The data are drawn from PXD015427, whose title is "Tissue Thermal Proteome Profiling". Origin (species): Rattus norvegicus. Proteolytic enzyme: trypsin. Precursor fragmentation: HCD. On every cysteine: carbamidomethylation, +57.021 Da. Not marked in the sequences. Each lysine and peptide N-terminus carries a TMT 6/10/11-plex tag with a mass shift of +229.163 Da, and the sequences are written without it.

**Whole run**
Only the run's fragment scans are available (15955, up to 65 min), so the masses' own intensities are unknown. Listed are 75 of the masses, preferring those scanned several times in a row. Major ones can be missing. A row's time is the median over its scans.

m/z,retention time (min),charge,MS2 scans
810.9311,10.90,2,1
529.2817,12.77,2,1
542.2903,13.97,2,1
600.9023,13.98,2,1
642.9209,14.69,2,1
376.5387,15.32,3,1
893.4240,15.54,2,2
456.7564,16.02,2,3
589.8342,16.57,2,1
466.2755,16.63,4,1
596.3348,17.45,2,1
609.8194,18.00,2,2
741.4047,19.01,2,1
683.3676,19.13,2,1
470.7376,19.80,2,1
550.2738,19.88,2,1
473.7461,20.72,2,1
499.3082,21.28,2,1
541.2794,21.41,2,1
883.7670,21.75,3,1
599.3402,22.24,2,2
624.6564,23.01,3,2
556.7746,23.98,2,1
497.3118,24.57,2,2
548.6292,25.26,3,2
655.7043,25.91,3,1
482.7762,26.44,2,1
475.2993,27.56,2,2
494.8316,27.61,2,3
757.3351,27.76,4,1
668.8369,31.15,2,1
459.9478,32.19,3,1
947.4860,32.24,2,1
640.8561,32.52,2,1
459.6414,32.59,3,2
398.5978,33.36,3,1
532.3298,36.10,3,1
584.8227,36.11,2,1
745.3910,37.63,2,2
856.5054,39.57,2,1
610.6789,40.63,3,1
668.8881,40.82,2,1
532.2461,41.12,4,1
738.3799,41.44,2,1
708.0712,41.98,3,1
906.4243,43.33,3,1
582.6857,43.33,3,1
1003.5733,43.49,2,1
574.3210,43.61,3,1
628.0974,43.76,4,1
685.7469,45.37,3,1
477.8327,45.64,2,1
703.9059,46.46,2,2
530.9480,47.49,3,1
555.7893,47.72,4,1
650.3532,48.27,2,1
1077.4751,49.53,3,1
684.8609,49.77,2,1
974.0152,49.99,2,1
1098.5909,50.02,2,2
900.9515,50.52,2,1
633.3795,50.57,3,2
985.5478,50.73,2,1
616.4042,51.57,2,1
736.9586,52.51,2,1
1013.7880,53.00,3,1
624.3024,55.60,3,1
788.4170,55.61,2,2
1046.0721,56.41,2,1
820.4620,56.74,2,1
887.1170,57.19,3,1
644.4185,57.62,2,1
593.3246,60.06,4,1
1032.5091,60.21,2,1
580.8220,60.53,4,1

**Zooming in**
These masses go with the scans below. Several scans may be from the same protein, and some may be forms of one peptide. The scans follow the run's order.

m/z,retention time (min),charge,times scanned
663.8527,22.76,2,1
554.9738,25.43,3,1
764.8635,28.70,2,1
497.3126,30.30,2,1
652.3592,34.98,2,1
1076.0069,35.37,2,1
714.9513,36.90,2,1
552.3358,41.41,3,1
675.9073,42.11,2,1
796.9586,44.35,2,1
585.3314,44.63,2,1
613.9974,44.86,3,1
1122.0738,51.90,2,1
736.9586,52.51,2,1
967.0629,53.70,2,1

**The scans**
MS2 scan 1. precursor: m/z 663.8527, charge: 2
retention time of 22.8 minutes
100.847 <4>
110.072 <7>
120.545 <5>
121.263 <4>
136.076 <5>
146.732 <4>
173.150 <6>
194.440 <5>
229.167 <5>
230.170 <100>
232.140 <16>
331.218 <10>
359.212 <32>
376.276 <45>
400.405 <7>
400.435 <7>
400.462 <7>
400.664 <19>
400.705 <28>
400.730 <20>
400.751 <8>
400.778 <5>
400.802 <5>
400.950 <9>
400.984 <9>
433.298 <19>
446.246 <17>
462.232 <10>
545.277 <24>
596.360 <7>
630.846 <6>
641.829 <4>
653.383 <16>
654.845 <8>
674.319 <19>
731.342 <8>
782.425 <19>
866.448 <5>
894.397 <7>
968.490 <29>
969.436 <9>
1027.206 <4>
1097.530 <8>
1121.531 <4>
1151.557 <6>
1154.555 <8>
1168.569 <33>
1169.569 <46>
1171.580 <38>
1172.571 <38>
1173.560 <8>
Suggested sequence: EGEEGYGK
Confidence: confident, 99%
Could also be: none found
Labelled peaks:
376.276 → y1
433.298 → y2
596.360 → y3
653.383 → y4
782.425 → y5
968.490 → y7
359.212 → b1
545.277 → b3
674.319 → b4
731.342 → b5
894.397 → b6
331.218 → a1
654.845 → precursor-H2O²⁺
136.076 → imm Y
230.170 → tag ion

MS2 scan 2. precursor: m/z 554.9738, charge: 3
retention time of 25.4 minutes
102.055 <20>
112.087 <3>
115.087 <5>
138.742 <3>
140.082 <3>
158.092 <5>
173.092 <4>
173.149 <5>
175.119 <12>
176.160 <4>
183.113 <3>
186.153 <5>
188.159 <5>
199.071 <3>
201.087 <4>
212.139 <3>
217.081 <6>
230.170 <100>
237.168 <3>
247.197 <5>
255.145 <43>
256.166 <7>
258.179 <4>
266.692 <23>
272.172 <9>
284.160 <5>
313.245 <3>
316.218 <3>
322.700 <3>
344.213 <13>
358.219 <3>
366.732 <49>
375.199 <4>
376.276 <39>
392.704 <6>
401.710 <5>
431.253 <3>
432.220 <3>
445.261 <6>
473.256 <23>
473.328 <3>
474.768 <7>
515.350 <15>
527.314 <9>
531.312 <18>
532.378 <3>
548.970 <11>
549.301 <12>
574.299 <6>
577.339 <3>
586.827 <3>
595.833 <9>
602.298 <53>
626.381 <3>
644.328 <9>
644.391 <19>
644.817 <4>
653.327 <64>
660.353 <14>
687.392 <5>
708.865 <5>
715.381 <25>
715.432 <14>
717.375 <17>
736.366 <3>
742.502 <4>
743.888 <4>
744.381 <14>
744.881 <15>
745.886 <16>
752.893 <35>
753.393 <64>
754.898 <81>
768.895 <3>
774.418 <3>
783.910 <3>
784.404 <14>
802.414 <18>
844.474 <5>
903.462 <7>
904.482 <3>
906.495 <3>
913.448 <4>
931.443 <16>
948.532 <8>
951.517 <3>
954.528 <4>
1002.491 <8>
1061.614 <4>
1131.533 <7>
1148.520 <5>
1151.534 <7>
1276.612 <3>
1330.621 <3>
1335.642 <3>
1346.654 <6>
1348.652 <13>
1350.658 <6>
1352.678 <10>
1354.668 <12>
Suggested sequence: NEELSEAERK
Confidence: confident, 99%
Could also be: none found
Labelled peaks:
376.276 → y1
532.378 → y2
266.692 → y2²⁺
366.732 → y4²⁺
431.253 → y5²⁺
948.532 → y6
474.768 → y6²⁺
1061.614 → y7
531.312 → y7²⁺
595.833 → y8²⁺
660.353 → y9²⁺
344.213 → b1
473.256 → b2
602.298 → b3
715.381 → b4
802.414 → b5
1002.491 → b7
1131.533 → b8
644.328 → b9²⁺
515.350 → y2-NH3
258.179 → y2-NH3²⁺
644.391 → y3-NH3
322.700 → y3-NH3²⁺
715.432 → y4-NH3
358.219 → y4-NH3²⁺
844.474 → y5-NH3
586.827 → y8-H2O²⁺
784.404 → b5-H2O
913.448 → b6-H2O
316.218 → a1
445.261 → a2
574.299 → a3
687.392 → a4
774.418 → a5
548.970 → precursor-H2O³⁺
549.301 → precursor-NH3³⁺
102.055 → imm E
112.087 → imm R-NH3
230.170 → tag ion

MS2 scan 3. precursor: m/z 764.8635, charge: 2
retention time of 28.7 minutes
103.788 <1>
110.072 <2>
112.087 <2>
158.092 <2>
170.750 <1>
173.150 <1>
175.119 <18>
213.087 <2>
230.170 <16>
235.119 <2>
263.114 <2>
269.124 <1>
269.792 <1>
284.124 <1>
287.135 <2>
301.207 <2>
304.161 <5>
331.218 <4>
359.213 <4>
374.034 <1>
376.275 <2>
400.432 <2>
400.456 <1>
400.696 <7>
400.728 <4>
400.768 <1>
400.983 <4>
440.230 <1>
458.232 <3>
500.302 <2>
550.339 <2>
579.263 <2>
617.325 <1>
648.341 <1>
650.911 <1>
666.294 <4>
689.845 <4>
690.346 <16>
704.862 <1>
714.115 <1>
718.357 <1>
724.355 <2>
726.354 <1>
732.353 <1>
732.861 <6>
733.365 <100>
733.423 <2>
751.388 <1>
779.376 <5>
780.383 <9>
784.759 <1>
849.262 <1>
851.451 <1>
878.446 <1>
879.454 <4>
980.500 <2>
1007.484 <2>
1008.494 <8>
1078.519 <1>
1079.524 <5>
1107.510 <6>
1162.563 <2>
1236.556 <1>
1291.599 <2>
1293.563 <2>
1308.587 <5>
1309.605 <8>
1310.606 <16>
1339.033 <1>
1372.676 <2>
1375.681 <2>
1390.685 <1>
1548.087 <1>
Suggested sequence: EGM[+31.9898]SIVEAM[+15.9949]ER
Confidence: tentative, 40%
Could also be: none found
Labelled peaks:
175.119 → y1
304.161 → y2
359.213 → b1
579.263 → b3
666.294 → b4
779.376 → b5
878.446 → b6
1007.484 → b7
1078.519 → b8
158.092 → y1-NH3
287.135 → y2-NH3
458.232 → y4-CH4SO
331.218 → a1
751.388 → a5
732.861 → precursor-CH4SO²⁺
112.087 → imm R-NH3
230.170 → tag ion

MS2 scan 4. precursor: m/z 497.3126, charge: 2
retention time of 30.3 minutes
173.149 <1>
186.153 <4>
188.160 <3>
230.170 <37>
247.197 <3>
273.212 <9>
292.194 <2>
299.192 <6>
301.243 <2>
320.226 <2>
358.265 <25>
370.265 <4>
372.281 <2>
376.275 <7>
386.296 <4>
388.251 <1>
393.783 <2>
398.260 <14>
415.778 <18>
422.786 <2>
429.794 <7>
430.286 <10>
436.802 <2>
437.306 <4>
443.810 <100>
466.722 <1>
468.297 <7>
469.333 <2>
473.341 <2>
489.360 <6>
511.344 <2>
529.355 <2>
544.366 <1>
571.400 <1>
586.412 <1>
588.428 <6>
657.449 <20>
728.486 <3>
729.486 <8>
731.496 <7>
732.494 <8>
Suggested sequence: no reliable match

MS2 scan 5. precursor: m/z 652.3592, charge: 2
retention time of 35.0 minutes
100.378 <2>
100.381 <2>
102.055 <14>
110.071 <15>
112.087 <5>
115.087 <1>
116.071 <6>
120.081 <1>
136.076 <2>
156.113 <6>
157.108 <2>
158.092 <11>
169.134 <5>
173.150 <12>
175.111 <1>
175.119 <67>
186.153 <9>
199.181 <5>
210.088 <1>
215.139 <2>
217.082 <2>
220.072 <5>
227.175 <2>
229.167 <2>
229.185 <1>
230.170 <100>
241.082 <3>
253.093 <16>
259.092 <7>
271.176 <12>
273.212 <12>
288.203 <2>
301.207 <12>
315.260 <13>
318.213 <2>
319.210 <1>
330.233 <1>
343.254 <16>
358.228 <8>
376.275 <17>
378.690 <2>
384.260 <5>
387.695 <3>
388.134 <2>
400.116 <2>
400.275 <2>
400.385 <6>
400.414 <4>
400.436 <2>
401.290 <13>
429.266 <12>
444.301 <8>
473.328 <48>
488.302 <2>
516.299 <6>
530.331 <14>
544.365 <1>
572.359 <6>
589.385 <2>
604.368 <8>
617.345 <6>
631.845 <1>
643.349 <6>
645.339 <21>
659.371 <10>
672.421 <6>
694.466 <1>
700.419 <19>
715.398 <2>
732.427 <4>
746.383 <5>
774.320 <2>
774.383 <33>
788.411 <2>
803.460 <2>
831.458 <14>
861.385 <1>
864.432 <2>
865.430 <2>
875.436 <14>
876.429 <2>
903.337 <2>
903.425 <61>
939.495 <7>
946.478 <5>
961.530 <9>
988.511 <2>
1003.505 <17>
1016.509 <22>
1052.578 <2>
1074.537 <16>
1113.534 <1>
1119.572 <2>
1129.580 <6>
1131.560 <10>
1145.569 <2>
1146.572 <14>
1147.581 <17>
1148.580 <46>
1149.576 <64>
Suggested sequence: AGASEEELLR
Confidence: confident, 99%
Could also be: none found
Labelled peaks:
175.119 → y1
288.203 → y2
401.290 → y3
530.331 → y4
659.371 → y5
788.411 → y6
946.478 → y8
1003.505 → y9
301.207 → b1
358.228 → b2
429.266 → b3
516.299 → b4
645.339 → b5
774.383 → b6
903.425 → b7
1016.509 → b8
157.108 → y1-H2O
158.092 → y1-NH3
271.176 → y2-NH3
384.260 → y3-NH3
273.212 → a1
330.233 → a2
488.302 → a4
617.345 → a5
746.383 → a6
875.436 → a7
988.511 → a8
643.349 → precursor-H2O²⁺
388.134 → internal EEE
102.055 → imm E
112.087 → imm R-NH3
230.170 → tag ion
Probably mixed in: ITQQMPK/2 at m/z 652.39, with y1 376.275, b2 444.301, y2 473.328, b3 572.359, y3 604.368, b4 700.419, y4 732.427, b5 831.458, y6 961.530

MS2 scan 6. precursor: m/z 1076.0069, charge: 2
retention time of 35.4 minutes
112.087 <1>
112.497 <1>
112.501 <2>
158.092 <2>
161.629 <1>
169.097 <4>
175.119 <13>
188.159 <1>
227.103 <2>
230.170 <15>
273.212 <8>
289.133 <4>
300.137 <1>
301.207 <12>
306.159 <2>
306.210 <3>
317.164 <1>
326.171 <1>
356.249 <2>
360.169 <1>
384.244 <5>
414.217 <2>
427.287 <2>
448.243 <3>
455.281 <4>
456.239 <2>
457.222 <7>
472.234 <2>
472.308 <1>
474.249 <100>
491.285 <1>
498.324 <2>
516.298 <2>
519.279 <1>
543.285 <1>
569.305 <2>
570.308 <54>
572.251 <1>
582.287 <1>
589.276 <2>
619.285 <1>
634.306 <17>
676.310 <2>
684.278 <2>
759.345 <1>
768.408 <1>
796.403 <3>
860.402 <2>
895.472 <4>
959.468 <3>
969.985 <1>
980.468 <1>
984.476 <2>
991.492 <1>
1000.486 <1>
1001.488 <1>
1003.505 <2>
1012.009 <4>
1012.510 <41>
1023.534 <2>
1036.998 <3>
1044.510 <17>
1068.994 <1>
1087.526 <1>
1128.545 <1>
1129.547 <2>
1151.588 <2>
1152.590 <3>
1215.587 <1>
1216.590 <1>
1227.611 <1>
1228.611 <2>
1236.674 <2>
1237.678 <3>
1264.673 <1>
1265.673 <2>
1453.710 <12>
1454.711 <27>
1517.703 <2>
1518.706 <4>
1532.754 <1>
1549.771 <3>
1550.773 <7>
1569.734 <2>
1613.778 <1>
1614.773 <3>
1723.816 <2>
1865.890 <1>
Suggested sequence: AM[+15.9949]ADPEVQQIM[+15.9949]SDPAMR
Confidence: confident, 99%
Could also be: none found
Labelled peaks:
175.119 → y1
306.159 → y2
474.249 → y4
589.276 → y5
676.310 → y6
1517.703 → y13
301.207 → b1
448.243 → b2
519.279 → b3
634.306 → b4
860.402 → b6
959.468 → b7
1087.526 → b8
1215.587 → b9
158.092 → y1-NH3
289.133 → y2-NH3
360.169 → y3-NH3
456.239 → y4-H2O
457.222 → y4-NH3
572.251 → y5-NH3
759.345 → y7-CH4SO
1000.486 → y9-CH4SO
1128.545 → y10-CH4SO
1227.611 → y11-CH4SO
1453.710 → y13-CH4SO
384.244 → b2-CH4SO
455.281 → b3-CH4SO
570.308 → b4-CH4SO
796.403 → b6-CH4SO
895.472 → b7-CH4SO
1023.534 → b8-CH4SO
1151.588 → b9-CH4SO
1264.673 → b10-CH4SO
273.212 → a1
491.285 → a3
300.137 → internal PAM
326.171 → internal PEV
582.287 → internal PEVQQ
112.087 → imm R-NH3
230.170 → tag ion
1001.488 → y9-CH4SO M+1
1129.547 → y10-CH4SO M+1
1152.590 → b9-CH4SO M+1
1216.590 → b9 M+1
1228.611 → y11-CH4SO M+1
1265.673 → b10-CH4SO M+1

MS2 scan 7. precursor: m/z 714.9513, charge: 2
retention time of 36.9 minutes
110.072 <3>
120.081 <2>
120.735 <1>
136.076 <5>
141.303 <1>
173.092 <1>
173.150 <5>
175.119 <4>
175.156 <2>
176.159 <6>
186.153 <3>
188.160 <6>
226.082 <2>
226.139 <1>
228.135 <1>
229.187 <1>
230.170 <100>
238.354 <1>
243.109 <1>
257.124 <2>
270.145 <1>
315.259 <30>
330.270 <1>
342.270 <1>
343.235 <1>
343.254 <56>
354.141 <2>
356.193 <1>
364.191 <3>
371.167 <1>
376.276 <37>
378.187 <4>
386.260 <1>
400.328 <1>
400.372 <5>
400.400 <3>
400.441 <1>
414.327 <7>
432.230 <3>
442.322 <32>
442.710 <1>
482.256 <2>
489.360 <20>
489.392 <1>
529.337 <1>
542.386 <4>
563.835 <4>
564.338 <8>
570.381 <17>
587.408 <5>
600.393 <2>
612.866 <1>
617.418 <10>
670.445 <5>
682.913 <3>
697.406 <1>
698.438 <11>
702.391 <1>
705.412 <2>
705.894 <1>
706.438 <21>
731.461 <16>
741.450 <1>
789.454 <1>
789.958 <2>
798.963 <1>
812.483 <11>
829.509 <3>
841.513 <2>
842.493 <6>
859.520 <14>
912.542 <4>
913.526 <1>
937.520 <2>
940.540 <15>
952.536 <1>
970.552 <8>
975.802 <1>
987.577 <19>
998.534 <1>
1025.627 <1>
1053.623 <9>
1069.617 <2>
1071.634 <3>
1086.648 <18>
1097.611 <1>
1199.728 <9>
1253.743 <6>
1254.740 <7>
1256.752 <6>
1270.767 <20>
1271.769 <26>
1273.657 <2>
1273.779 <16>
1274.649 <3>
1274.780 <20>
Suggested sequence: LVQQNQLK
Confidence: confident, 99%
Could also be: none found
Labelled peaks:
376.276 → y1
489.360 → y2
617.418 → y3
731.461 → y4
859.520 → y5
987.577 → y6
1086.648 → y7
343.254 → b1
442.322 → b2
570.381 → b3
698.438 → b4
812.483 → b5
940.540 → b6
1053.623 → b7
600.393 → y3-NH3
842.493 → y5-NH3
970.552 → y6-NH3
1069.617 → y7-NH3
315.259 → a1
414.327 → a2
542.386 → a3
670.445 → a4
912.542 → a6
1025.627 → a7
706.438 → precursor-NH3²⁺
228.135 → internal VQ
243.109 → internal QN
257.124 → internal QQ
356.193 → internal VQQ
371.167 → internal QQN
230.170 → tag ion

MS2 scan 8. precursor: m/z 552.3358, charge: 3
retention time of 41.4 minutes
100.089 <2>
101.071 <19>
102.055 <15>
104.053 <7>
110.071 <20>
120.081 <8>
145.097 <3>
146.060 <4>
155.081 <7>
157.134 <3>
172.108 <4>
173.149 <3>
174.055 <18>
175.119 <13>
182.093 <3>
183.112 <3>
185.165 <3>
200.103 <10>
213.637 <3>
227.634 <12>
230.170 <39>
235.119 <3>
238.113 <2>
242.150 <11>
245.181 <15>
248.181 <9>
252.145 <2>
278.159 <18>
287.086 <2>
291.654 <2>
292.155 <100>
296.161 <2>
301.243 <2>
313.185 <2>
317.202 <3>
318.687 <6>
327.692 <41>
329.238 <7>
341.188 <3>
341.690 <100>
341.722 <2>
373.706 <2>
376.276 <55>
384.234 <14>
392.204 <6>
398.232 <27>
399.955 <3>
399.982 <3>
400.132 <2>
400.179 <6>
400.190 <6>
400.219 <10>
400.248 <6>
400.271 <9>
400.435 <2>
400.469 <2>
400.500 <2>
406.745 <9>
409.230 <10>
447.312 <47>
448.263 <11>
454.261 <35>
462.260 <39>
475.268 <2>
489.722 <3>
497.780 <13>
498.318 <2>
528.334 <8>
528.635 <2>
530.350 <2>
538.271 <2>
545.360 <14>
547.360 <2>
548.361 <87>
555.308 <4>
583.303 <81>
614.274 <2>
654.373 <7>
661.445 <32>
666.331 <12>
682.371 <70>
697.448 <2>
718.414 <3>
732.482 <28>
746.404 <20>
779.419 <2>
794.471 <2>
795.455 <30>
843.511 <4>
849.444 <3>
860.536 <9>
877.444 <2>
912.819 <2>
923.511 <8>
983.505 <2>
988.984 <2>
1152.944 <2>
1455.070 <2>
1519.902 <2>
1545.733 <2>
Suggested sequence: SHEVIQALTAK
Confidence: confident, 99%
Could also be: none found
Labelled peaks:
376.276 → y1
447.312 → y2
548.361 → y3
661.445 → y4
732.482 → y5
860.536 → y6
317.202 → b1
454.261 → b2
227.634 → b2²⁺
583.303 → b3
292.155 → b3²⁺
682.371 → b4
341.690 → b4²⁺
795.455 → b5
398.232 → b5²⁺
923.511 → b6
462.260 → b6²⁺
497.780 → b7²⁺
530.350 → y3-H2O
843.511 → y6-NH3
528.334 → y8-NH3²⁺
555.308 → a3
654.373 → a4
172.108 → internal QA-CO
200.103 → internal QA
242.150 → internal IQ
313.185 → internal IQA
101.071 → imm Q
102.055 → imm E
110.071 → imm H
230.170 → tag ion

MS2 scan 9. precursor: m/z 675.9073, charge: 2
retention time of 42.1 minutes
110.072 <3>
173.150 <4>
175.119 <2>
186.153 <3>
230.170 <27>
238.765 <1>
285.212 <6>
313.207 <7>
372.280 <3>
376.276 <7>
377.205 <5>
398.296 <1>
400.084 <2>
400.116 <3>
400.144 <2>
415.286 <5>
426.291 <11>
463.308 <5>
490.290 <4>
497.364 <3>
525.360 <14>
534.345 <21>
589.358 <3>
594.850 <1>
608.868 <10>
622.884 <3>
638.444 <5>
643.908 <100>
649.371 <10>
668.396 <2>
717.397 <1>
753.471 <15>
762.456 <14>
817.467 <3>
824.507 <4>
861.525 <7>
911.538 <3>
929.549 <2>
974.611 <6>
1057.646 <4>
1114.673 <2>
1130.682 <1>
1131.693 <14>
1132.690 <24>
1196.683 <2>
Suggested sequence: M[+15.9949]LVIDASK
Confidence: confident, 99%
Could also be: none found
Labelled peaks:
376.276 → y1
463.308 → y2
534.345 → y3
649.371 → y4
762.456 → y5
861.525 → y6
974.611 → y7
377.205 → b1
490.290 → b2
589.358 → b3
817.467 → b5
426.291 → b2-CH4SO
525.360 → b3-CH4SO
638.444 → b4-CH4SO
753.471 → b5-CH4SO
824.507 → b6-CH4SO
911.538 → b7-CH4SO
643.908 → precursor-CH4SO²⁺
230.170 → tag ion

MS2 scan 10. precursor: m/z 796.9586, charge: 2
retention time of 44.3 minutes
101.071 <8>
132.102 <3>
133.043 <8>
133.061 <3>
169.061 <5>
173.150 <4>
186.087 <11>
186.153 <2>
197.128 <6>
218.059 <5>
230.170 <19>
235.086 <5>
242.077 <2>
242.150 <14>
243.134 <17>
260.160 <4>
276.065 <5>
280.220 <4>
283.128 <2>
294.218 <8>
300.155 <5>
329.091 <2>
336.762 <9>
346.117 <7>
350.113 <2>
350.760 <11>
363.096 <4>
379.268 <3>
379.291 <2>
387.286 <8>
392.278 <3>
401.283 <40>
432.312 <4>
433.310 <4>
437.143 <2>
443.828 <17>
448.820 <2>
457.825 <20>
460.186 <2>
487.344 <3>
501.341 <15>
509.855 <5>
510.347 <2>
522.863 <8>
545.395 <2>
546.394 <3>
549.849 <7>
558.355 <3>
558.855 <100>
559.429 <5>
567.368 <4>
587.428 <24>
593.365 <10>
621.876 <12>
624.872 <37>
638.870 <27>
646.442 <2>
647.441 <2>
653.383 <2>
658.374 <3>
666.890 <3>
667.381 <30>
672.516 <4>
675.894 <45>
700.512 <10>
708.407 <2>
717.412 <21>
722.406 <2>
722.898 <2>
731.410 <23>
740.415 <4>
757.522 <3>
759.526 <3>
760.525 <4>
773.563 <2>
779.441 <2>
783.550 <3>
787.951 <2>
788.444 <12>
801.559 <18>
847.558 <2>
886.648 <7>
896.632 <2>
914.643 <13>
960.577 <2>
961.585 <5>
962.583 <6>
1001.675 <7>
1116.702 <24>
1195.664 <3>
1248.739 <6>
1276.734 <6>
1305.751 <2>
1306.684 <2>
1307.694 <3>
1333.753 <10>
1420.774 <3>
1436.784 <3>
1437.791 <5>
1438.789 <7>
Suggested sequence: KITISDCGQL
Confidence: confident, 99%
Could also be: none found
Labelled peaks:
132.102 → y1
260.160 → y2
587.428 → b1
700.512 → b2
801.559 → b3
914.643 → b4
1001.675 → b5
501.341 → b5²⁺
1116.702 → b6
558.855 → b6²⁺
1276.734 → b7
638.870 → b7²⁺
1333.753 → b8
667.381 → b8²⁺
731.410 → b9²⁺
242.150 → y2-H2O
243.134 → y2-NH3
300.155 → y3-NH3
460.186 → y4-NH3
783.550 → b3-H2O
896.632 → b4-H2O
549.849 → b6-H2O²⁺
658.374 → b8-H2O²⁺
722.406 → b9-H2O²⁺
722.898 → b9-NH3²⁺
559.429 → a1
672.516 → a2
773.563 → a3
886.648 → a4
1248.739 → a7
1305.751 → a8
787.951 → precursor-H2O²⁺
788.444 → precursor-NH3²⁺
186.087 → internal GQ
218.059 → internal CG
276.065 → internal DC
346.117 → internal CGQ
363.096 → internal SDC
101.071 → imm Q
133.043 → imm C(cam)
230.170 → tag ion

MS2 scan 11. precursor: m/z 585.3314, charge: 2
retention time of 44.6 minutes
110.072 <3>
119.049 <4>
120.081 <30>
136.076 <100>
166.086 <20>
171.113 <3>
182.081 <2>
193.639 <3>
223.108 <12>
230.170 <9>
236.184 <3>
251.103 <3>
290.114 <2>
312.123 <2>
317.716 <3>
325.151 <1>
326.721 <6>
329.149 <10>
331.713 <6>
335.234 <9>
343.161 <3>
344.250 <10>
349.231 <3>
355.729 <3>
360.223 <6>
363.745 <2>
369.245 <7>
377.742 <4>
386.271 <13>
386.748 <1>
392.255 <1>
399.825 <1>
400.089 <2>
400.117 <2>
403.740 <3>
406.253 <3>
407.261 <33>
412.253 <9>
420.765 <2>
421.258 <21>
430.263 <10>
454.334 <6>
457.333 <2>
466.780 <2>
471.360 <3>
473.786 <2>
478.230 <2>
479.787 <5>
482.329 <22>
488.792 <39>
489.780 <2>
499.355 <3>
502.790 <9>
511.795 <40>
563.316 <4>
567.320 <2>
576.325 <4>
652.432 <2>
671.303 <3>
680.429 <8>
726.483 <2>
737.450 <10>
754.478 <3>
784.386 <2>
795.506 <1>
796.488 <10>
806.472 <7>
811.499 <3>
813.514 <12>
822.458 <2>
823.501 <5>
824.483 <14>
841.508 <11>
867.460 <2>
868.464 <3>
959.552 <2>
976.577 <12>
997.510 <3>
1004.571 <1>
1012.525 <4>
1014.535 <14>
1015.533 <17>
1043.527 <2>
Suggested sequence: RLPTGSYF
Confidence: confident, 98%
Could also be: none found
Labelled peaks:
166.086 → y1
329.149 → y2
671.303 → y6
784.386 → y7
386.271 → b1
499.355 → b2
349.231 → b4²⁺
754.478 → b5
377.742 → b5²⁺
841.508 → b6
421.258 → b6²⁺
1004.571 → b7
502.790 → b7²⁺
482.329 → b2-NH3
680.429 → b4-NH3
737.450 → b5-NH3
823.501 → b6-H2O
824.483 → b6-NH3
412.253 → b6-H2O²⁺
471.360 → a2
726.483 → a5
813.514 → a6
976.577 → a7
576.325 → precursor-H2O²⁺
223.108 → internal SY-CO
251.103 → internal SY
343.161 → internal PTGS
120.081 → imm F
136.076 → imm Y
230.170 → tag ion

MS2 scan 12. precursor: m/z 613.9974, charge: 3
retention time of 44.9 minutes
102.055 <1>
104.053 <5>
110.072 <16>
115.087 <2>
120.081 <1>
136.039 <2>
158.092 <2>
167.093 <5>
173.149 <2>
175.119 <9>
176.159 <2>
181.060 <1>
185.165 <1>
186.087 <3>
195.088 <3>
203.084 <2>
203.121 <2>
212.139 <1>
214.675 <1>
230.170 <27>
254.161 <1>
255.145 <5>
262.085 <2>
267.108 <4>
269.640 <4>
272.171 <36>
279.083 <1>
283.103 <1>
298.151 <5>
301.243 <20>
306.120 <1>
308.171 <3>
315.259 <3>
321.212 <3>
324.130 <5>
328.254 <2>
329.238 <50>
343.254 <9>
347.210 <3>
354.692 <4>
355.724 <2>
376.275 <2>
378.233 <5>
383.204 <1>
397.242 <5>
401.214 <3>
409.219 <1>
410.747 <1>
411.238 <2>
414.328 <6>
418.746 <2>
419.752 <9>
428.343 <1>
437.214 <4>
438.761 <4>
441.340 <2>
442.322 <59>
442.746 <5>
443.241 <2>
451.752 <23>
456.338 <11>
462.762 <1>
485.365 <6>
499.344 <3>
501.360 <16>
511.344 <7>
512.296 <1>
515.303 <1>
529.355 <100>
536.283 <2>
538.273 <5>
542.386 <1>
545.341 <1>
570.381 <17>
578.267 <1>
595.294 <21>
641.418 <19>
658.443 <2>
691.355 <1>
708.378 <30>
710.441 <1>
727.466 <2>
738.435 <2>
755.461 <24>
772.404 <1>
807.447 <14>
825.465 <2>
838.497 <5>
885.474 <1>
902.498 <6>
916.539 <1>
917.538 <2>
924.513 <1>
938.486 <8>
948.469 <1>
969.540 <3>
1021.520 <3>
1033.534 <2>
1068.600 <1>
Suggested sequence: LINANM[+15.9949]MVLGHEPR
Confidence: confident, 99%
Could also be: none found
Labelled peaks:
175.119 → y1
272.171 → y2
401.214 → y3
538.273 → y4
269.640 → y4²⁺
595.294 → y5
298.151 → y5²⁺
708.378 → y6
354.692 → y6²⁺
807.447 → y7
938.486 → y8
343.254 → b1
456.338 → b2
570.381 → b3
641.418 → b4
755.461 → b5
902.498 → b6
1033.534 → b7
158.092 → y1-NH3
254.161 → y2-H2O
255.145 → y2-NH3
383.204 → y3-H2O
578.267 → y5-NH3
691.355 → y6-NH3
1021.520 → y9-CH4SO
738.435 → b5-NH3
838.497 → b6-CH4SO
885.474 → b6-NH3
969.540 → b7-CH4SO
1068.600 → b8-CH4SO
315.259 → a1
428.343 → a2
542.386 → a3
727.466 → a5
306.120 → internal GHE-H2O
308.171 → internal LGH
324.130 → internal GHE
437.214 → internal LGHE
102.055 → imm E
104.053 → imm M
110.072 → imm H
230.170 → tag ion

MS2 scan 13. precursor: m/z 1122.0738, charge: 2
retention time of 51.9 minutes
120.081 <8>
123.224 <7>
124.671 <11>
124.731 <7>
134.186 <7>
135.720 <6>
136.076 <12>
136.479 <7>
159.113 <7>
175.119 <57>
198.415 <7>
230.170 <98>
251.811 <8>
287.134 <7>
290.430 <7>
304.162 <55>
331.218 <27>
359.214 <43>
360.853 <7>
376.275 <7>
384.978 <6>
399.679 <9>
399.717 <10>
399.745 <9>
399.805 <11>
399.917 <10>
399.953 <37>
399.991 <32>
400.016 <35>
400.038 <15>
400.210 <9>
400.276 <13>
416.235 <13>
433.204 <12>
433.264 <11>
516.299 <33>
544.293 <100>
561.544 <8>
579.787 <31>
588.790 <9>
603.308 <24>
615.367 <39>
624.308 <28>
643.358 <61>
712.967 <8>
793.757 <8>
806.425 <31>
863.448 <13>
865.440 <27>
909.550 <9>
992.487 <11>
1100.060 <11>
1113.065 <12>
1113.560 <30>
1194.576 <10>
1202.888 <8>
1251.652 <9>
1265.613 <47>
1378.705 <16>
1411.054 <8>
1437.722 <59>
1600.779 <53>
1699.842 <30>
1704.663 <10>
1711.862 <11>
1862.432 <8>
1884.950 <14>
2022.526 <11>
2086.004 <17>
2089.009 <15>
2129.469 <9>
Suggested sequence: EGQVYGETTAIYVAVEER
Confidence: confident, 99%
Could also be: none found
Labelled peaks:
175.119 → y1
304.162 → y2
433.204 → y3
603.308 → y5
865.440 → y7
1251.652 → y11
1437.722 → y13
1600.779 → y14
1699.842 → y15
1884.950 → y17
359.214 → b1
416.235 → b2
544.293 → b3
643.358 → b4
806.425 → b5
863.448 → b6
992.487 → b7
1194.576 → b9
1265.613 → b10
1378.705 → b11
1711.862 → b14
287.134 → y2-NH3
331.218 → a1
516.299 → a3
615.367 → a4
1113.065 → precursor-H2O²⁺
1113.560 → precursor-NH3²⁺
136.076 → imm Y
230.170 → tag ion

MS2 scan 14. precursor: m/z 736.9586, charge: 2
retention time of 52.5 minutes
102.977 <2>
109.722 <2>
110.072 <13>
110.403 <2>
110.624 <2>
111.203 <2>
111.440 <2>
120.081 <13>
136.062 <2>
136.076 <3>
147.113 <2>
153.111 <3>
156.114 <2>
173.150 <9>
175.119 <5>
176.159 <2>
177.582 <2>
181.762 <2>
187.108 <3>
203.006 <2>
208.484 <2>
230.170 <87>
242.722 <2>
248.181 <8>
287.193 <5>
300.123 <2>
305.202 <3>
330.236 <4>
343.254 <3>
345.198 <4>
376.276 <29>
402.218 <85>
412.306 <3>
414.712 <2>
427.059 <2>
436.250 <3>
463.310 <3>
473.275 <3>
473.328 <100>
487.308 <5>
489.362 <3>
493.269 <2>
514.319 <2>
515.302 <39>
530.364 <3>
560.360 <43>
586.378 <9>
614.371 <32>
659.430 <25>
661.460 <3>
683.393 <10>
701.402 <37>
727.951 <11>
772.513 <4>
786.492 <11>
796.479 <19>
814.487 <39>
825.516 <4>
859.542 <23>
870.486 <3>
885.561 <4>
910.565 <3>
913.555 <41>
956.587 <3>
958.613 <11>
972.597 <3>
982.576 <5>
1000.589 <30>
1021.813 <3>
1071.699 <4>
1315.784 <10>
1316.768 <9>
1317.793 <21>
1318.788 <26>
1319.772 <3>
Suggested sequence: GDIVSLVSPK
Confidence: confident, 99%
Could also be: none found
Labelled peaks:
376.276 → y1
473.328 → y2
560.360 → y3
659.430 → y4
772.513 → y5
859.542 → y6
958.613 → y7
1071.699 → y8
287.193 → b1
402.218 → b2
515.302 → b3
614.371 → b4
701.402 → b5
814.487 → b6
913.555 → b7
1000.589 → b8
683.393 → b5-H2O
796.479 → b6-H2O
982.576 → b8-H2O
487.308 → a3
586.378 → a4
786.492 → a6
885.561 → a7
972.597 → a8
727.951 → precursor-H2O²⁺
187.108 → internal VS
230.170 → tag ion

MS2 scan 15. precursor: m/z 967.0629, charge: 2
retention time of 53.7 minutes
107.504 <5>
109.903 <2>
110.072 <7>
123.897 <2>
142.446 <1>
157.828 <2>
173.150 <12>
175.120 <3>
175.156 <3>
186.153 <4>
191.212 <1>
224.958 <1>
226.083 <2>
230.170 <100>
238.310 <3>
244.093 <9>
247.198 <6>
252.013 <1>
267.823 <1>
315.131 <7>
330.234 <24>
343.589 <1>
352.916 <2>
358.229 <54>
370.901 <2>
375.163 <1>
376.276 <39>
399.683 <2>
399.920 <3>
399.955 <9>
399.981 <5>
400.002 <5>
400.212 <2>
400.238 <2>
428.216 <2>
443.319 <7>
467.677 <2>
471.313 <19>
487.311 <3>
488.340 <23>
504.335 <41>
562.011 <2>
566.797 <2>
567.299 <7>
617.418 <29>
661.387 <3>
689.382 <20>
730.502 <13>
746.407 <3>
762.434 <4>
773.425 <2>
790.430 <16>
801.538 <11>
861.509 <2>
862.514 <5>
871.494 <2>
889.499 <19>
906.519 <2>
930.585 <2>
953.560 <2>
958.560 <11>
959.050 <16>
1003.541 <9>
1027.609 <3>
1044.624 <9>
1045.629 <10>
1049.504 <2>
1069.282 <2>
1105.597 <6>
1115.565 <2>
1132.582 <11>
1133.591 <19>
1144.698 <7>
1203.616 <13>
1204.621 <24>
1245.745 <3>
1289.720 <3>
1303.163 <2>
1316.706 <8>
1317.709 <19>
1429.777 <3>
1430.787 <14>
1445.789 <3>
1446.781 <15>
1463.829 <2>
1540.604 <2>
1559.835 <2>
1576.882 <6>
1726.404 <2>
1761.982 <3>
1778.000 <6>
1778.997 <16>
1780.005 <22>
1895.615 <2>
Suggested sequence: QIW[+31.9898]TVNEALIQK
Confidence: fairly confident, 90%
Could also be: none found
Labelled peaks:
376.276 → y1
504.335 → y2
617.418 → y3
730.502 → y4
801.538 → y5
930.585 → y6
1044.624 → y7
358.229 → b1
471.313 → b2
689.382 → b3
790.430 → b4
889.499 → b5
1003.541 → b6
1132.582 → b7
1203.616 → b8
1316.706 → b9
1429.777 → b10
487.311 → y2-NH3
1445.789 → y10-NH3
871.494 → b5-H2O
1115.565 → b7-NH3
330.234 → a1
443.319 → a2
661.387 → a3
762.434 → a4
226.083 → internal NE-H2O
244.093 → internal NE
315.131 → internal NEA
428.216 → internal NEAL
230.170 → tag ion
1045.629 → y7 M+1

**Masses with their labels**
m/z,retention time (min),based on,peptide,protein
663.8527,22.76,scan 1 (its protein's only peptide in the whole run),EGEEGYGK,Zeb2 (rests on one peptide)
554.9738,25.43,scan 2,NEELSEAERK,Cygb
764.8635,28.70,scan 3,EGM[+31.9898]SIVEAM[+15.9949]ER (only a guess),"Ppia, if the peptide is right"
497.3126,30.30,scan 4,unknown,-
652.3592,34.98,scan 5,AGASEEELLR,Mocs1
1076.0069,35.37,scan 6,AM[+15.9949]ADPEVQQIM[+15.9949]SDPAMR,Stip1
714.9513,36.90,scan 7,LVQQNQLK,Mocs1
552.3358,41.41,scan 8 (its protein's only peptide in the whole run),SHEVIQALTAK,Amdhd2 (rests on one peptide)
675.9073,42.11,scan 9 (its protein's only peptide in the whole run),M[+15.9949]LVIDASK,Mapk8 (rests on one peptide)
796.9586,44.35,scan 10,KITISDCGQL,Ppia
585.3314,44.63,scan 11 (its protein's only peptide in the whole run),RLPTGSYF,Ogn (rests on one peptide)
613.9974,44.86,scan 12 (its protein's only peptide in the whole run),LINANM[+15.9949]MVLGHEPR,Psmd14 (rests on one peptide)
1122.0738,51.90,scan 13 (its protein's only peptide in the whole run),EGQVYGETTAIYVAVEER,Pigr (rests on one peptide)
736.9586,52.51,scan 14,GDIVSLVSPK,Immp2l
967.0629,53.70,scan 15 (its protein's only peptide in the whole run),QIW[+31.9898]TVNEALIQK,Herc4 (rests on one peptide)

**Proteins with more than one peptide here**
- Scans 5 and 7: 2 peptides of Molybdenum cofactor biosynthesis protein 1 (Mocs1, A6JIC9). These scans cover residues 344-353 and 521-528 of its 636 residues.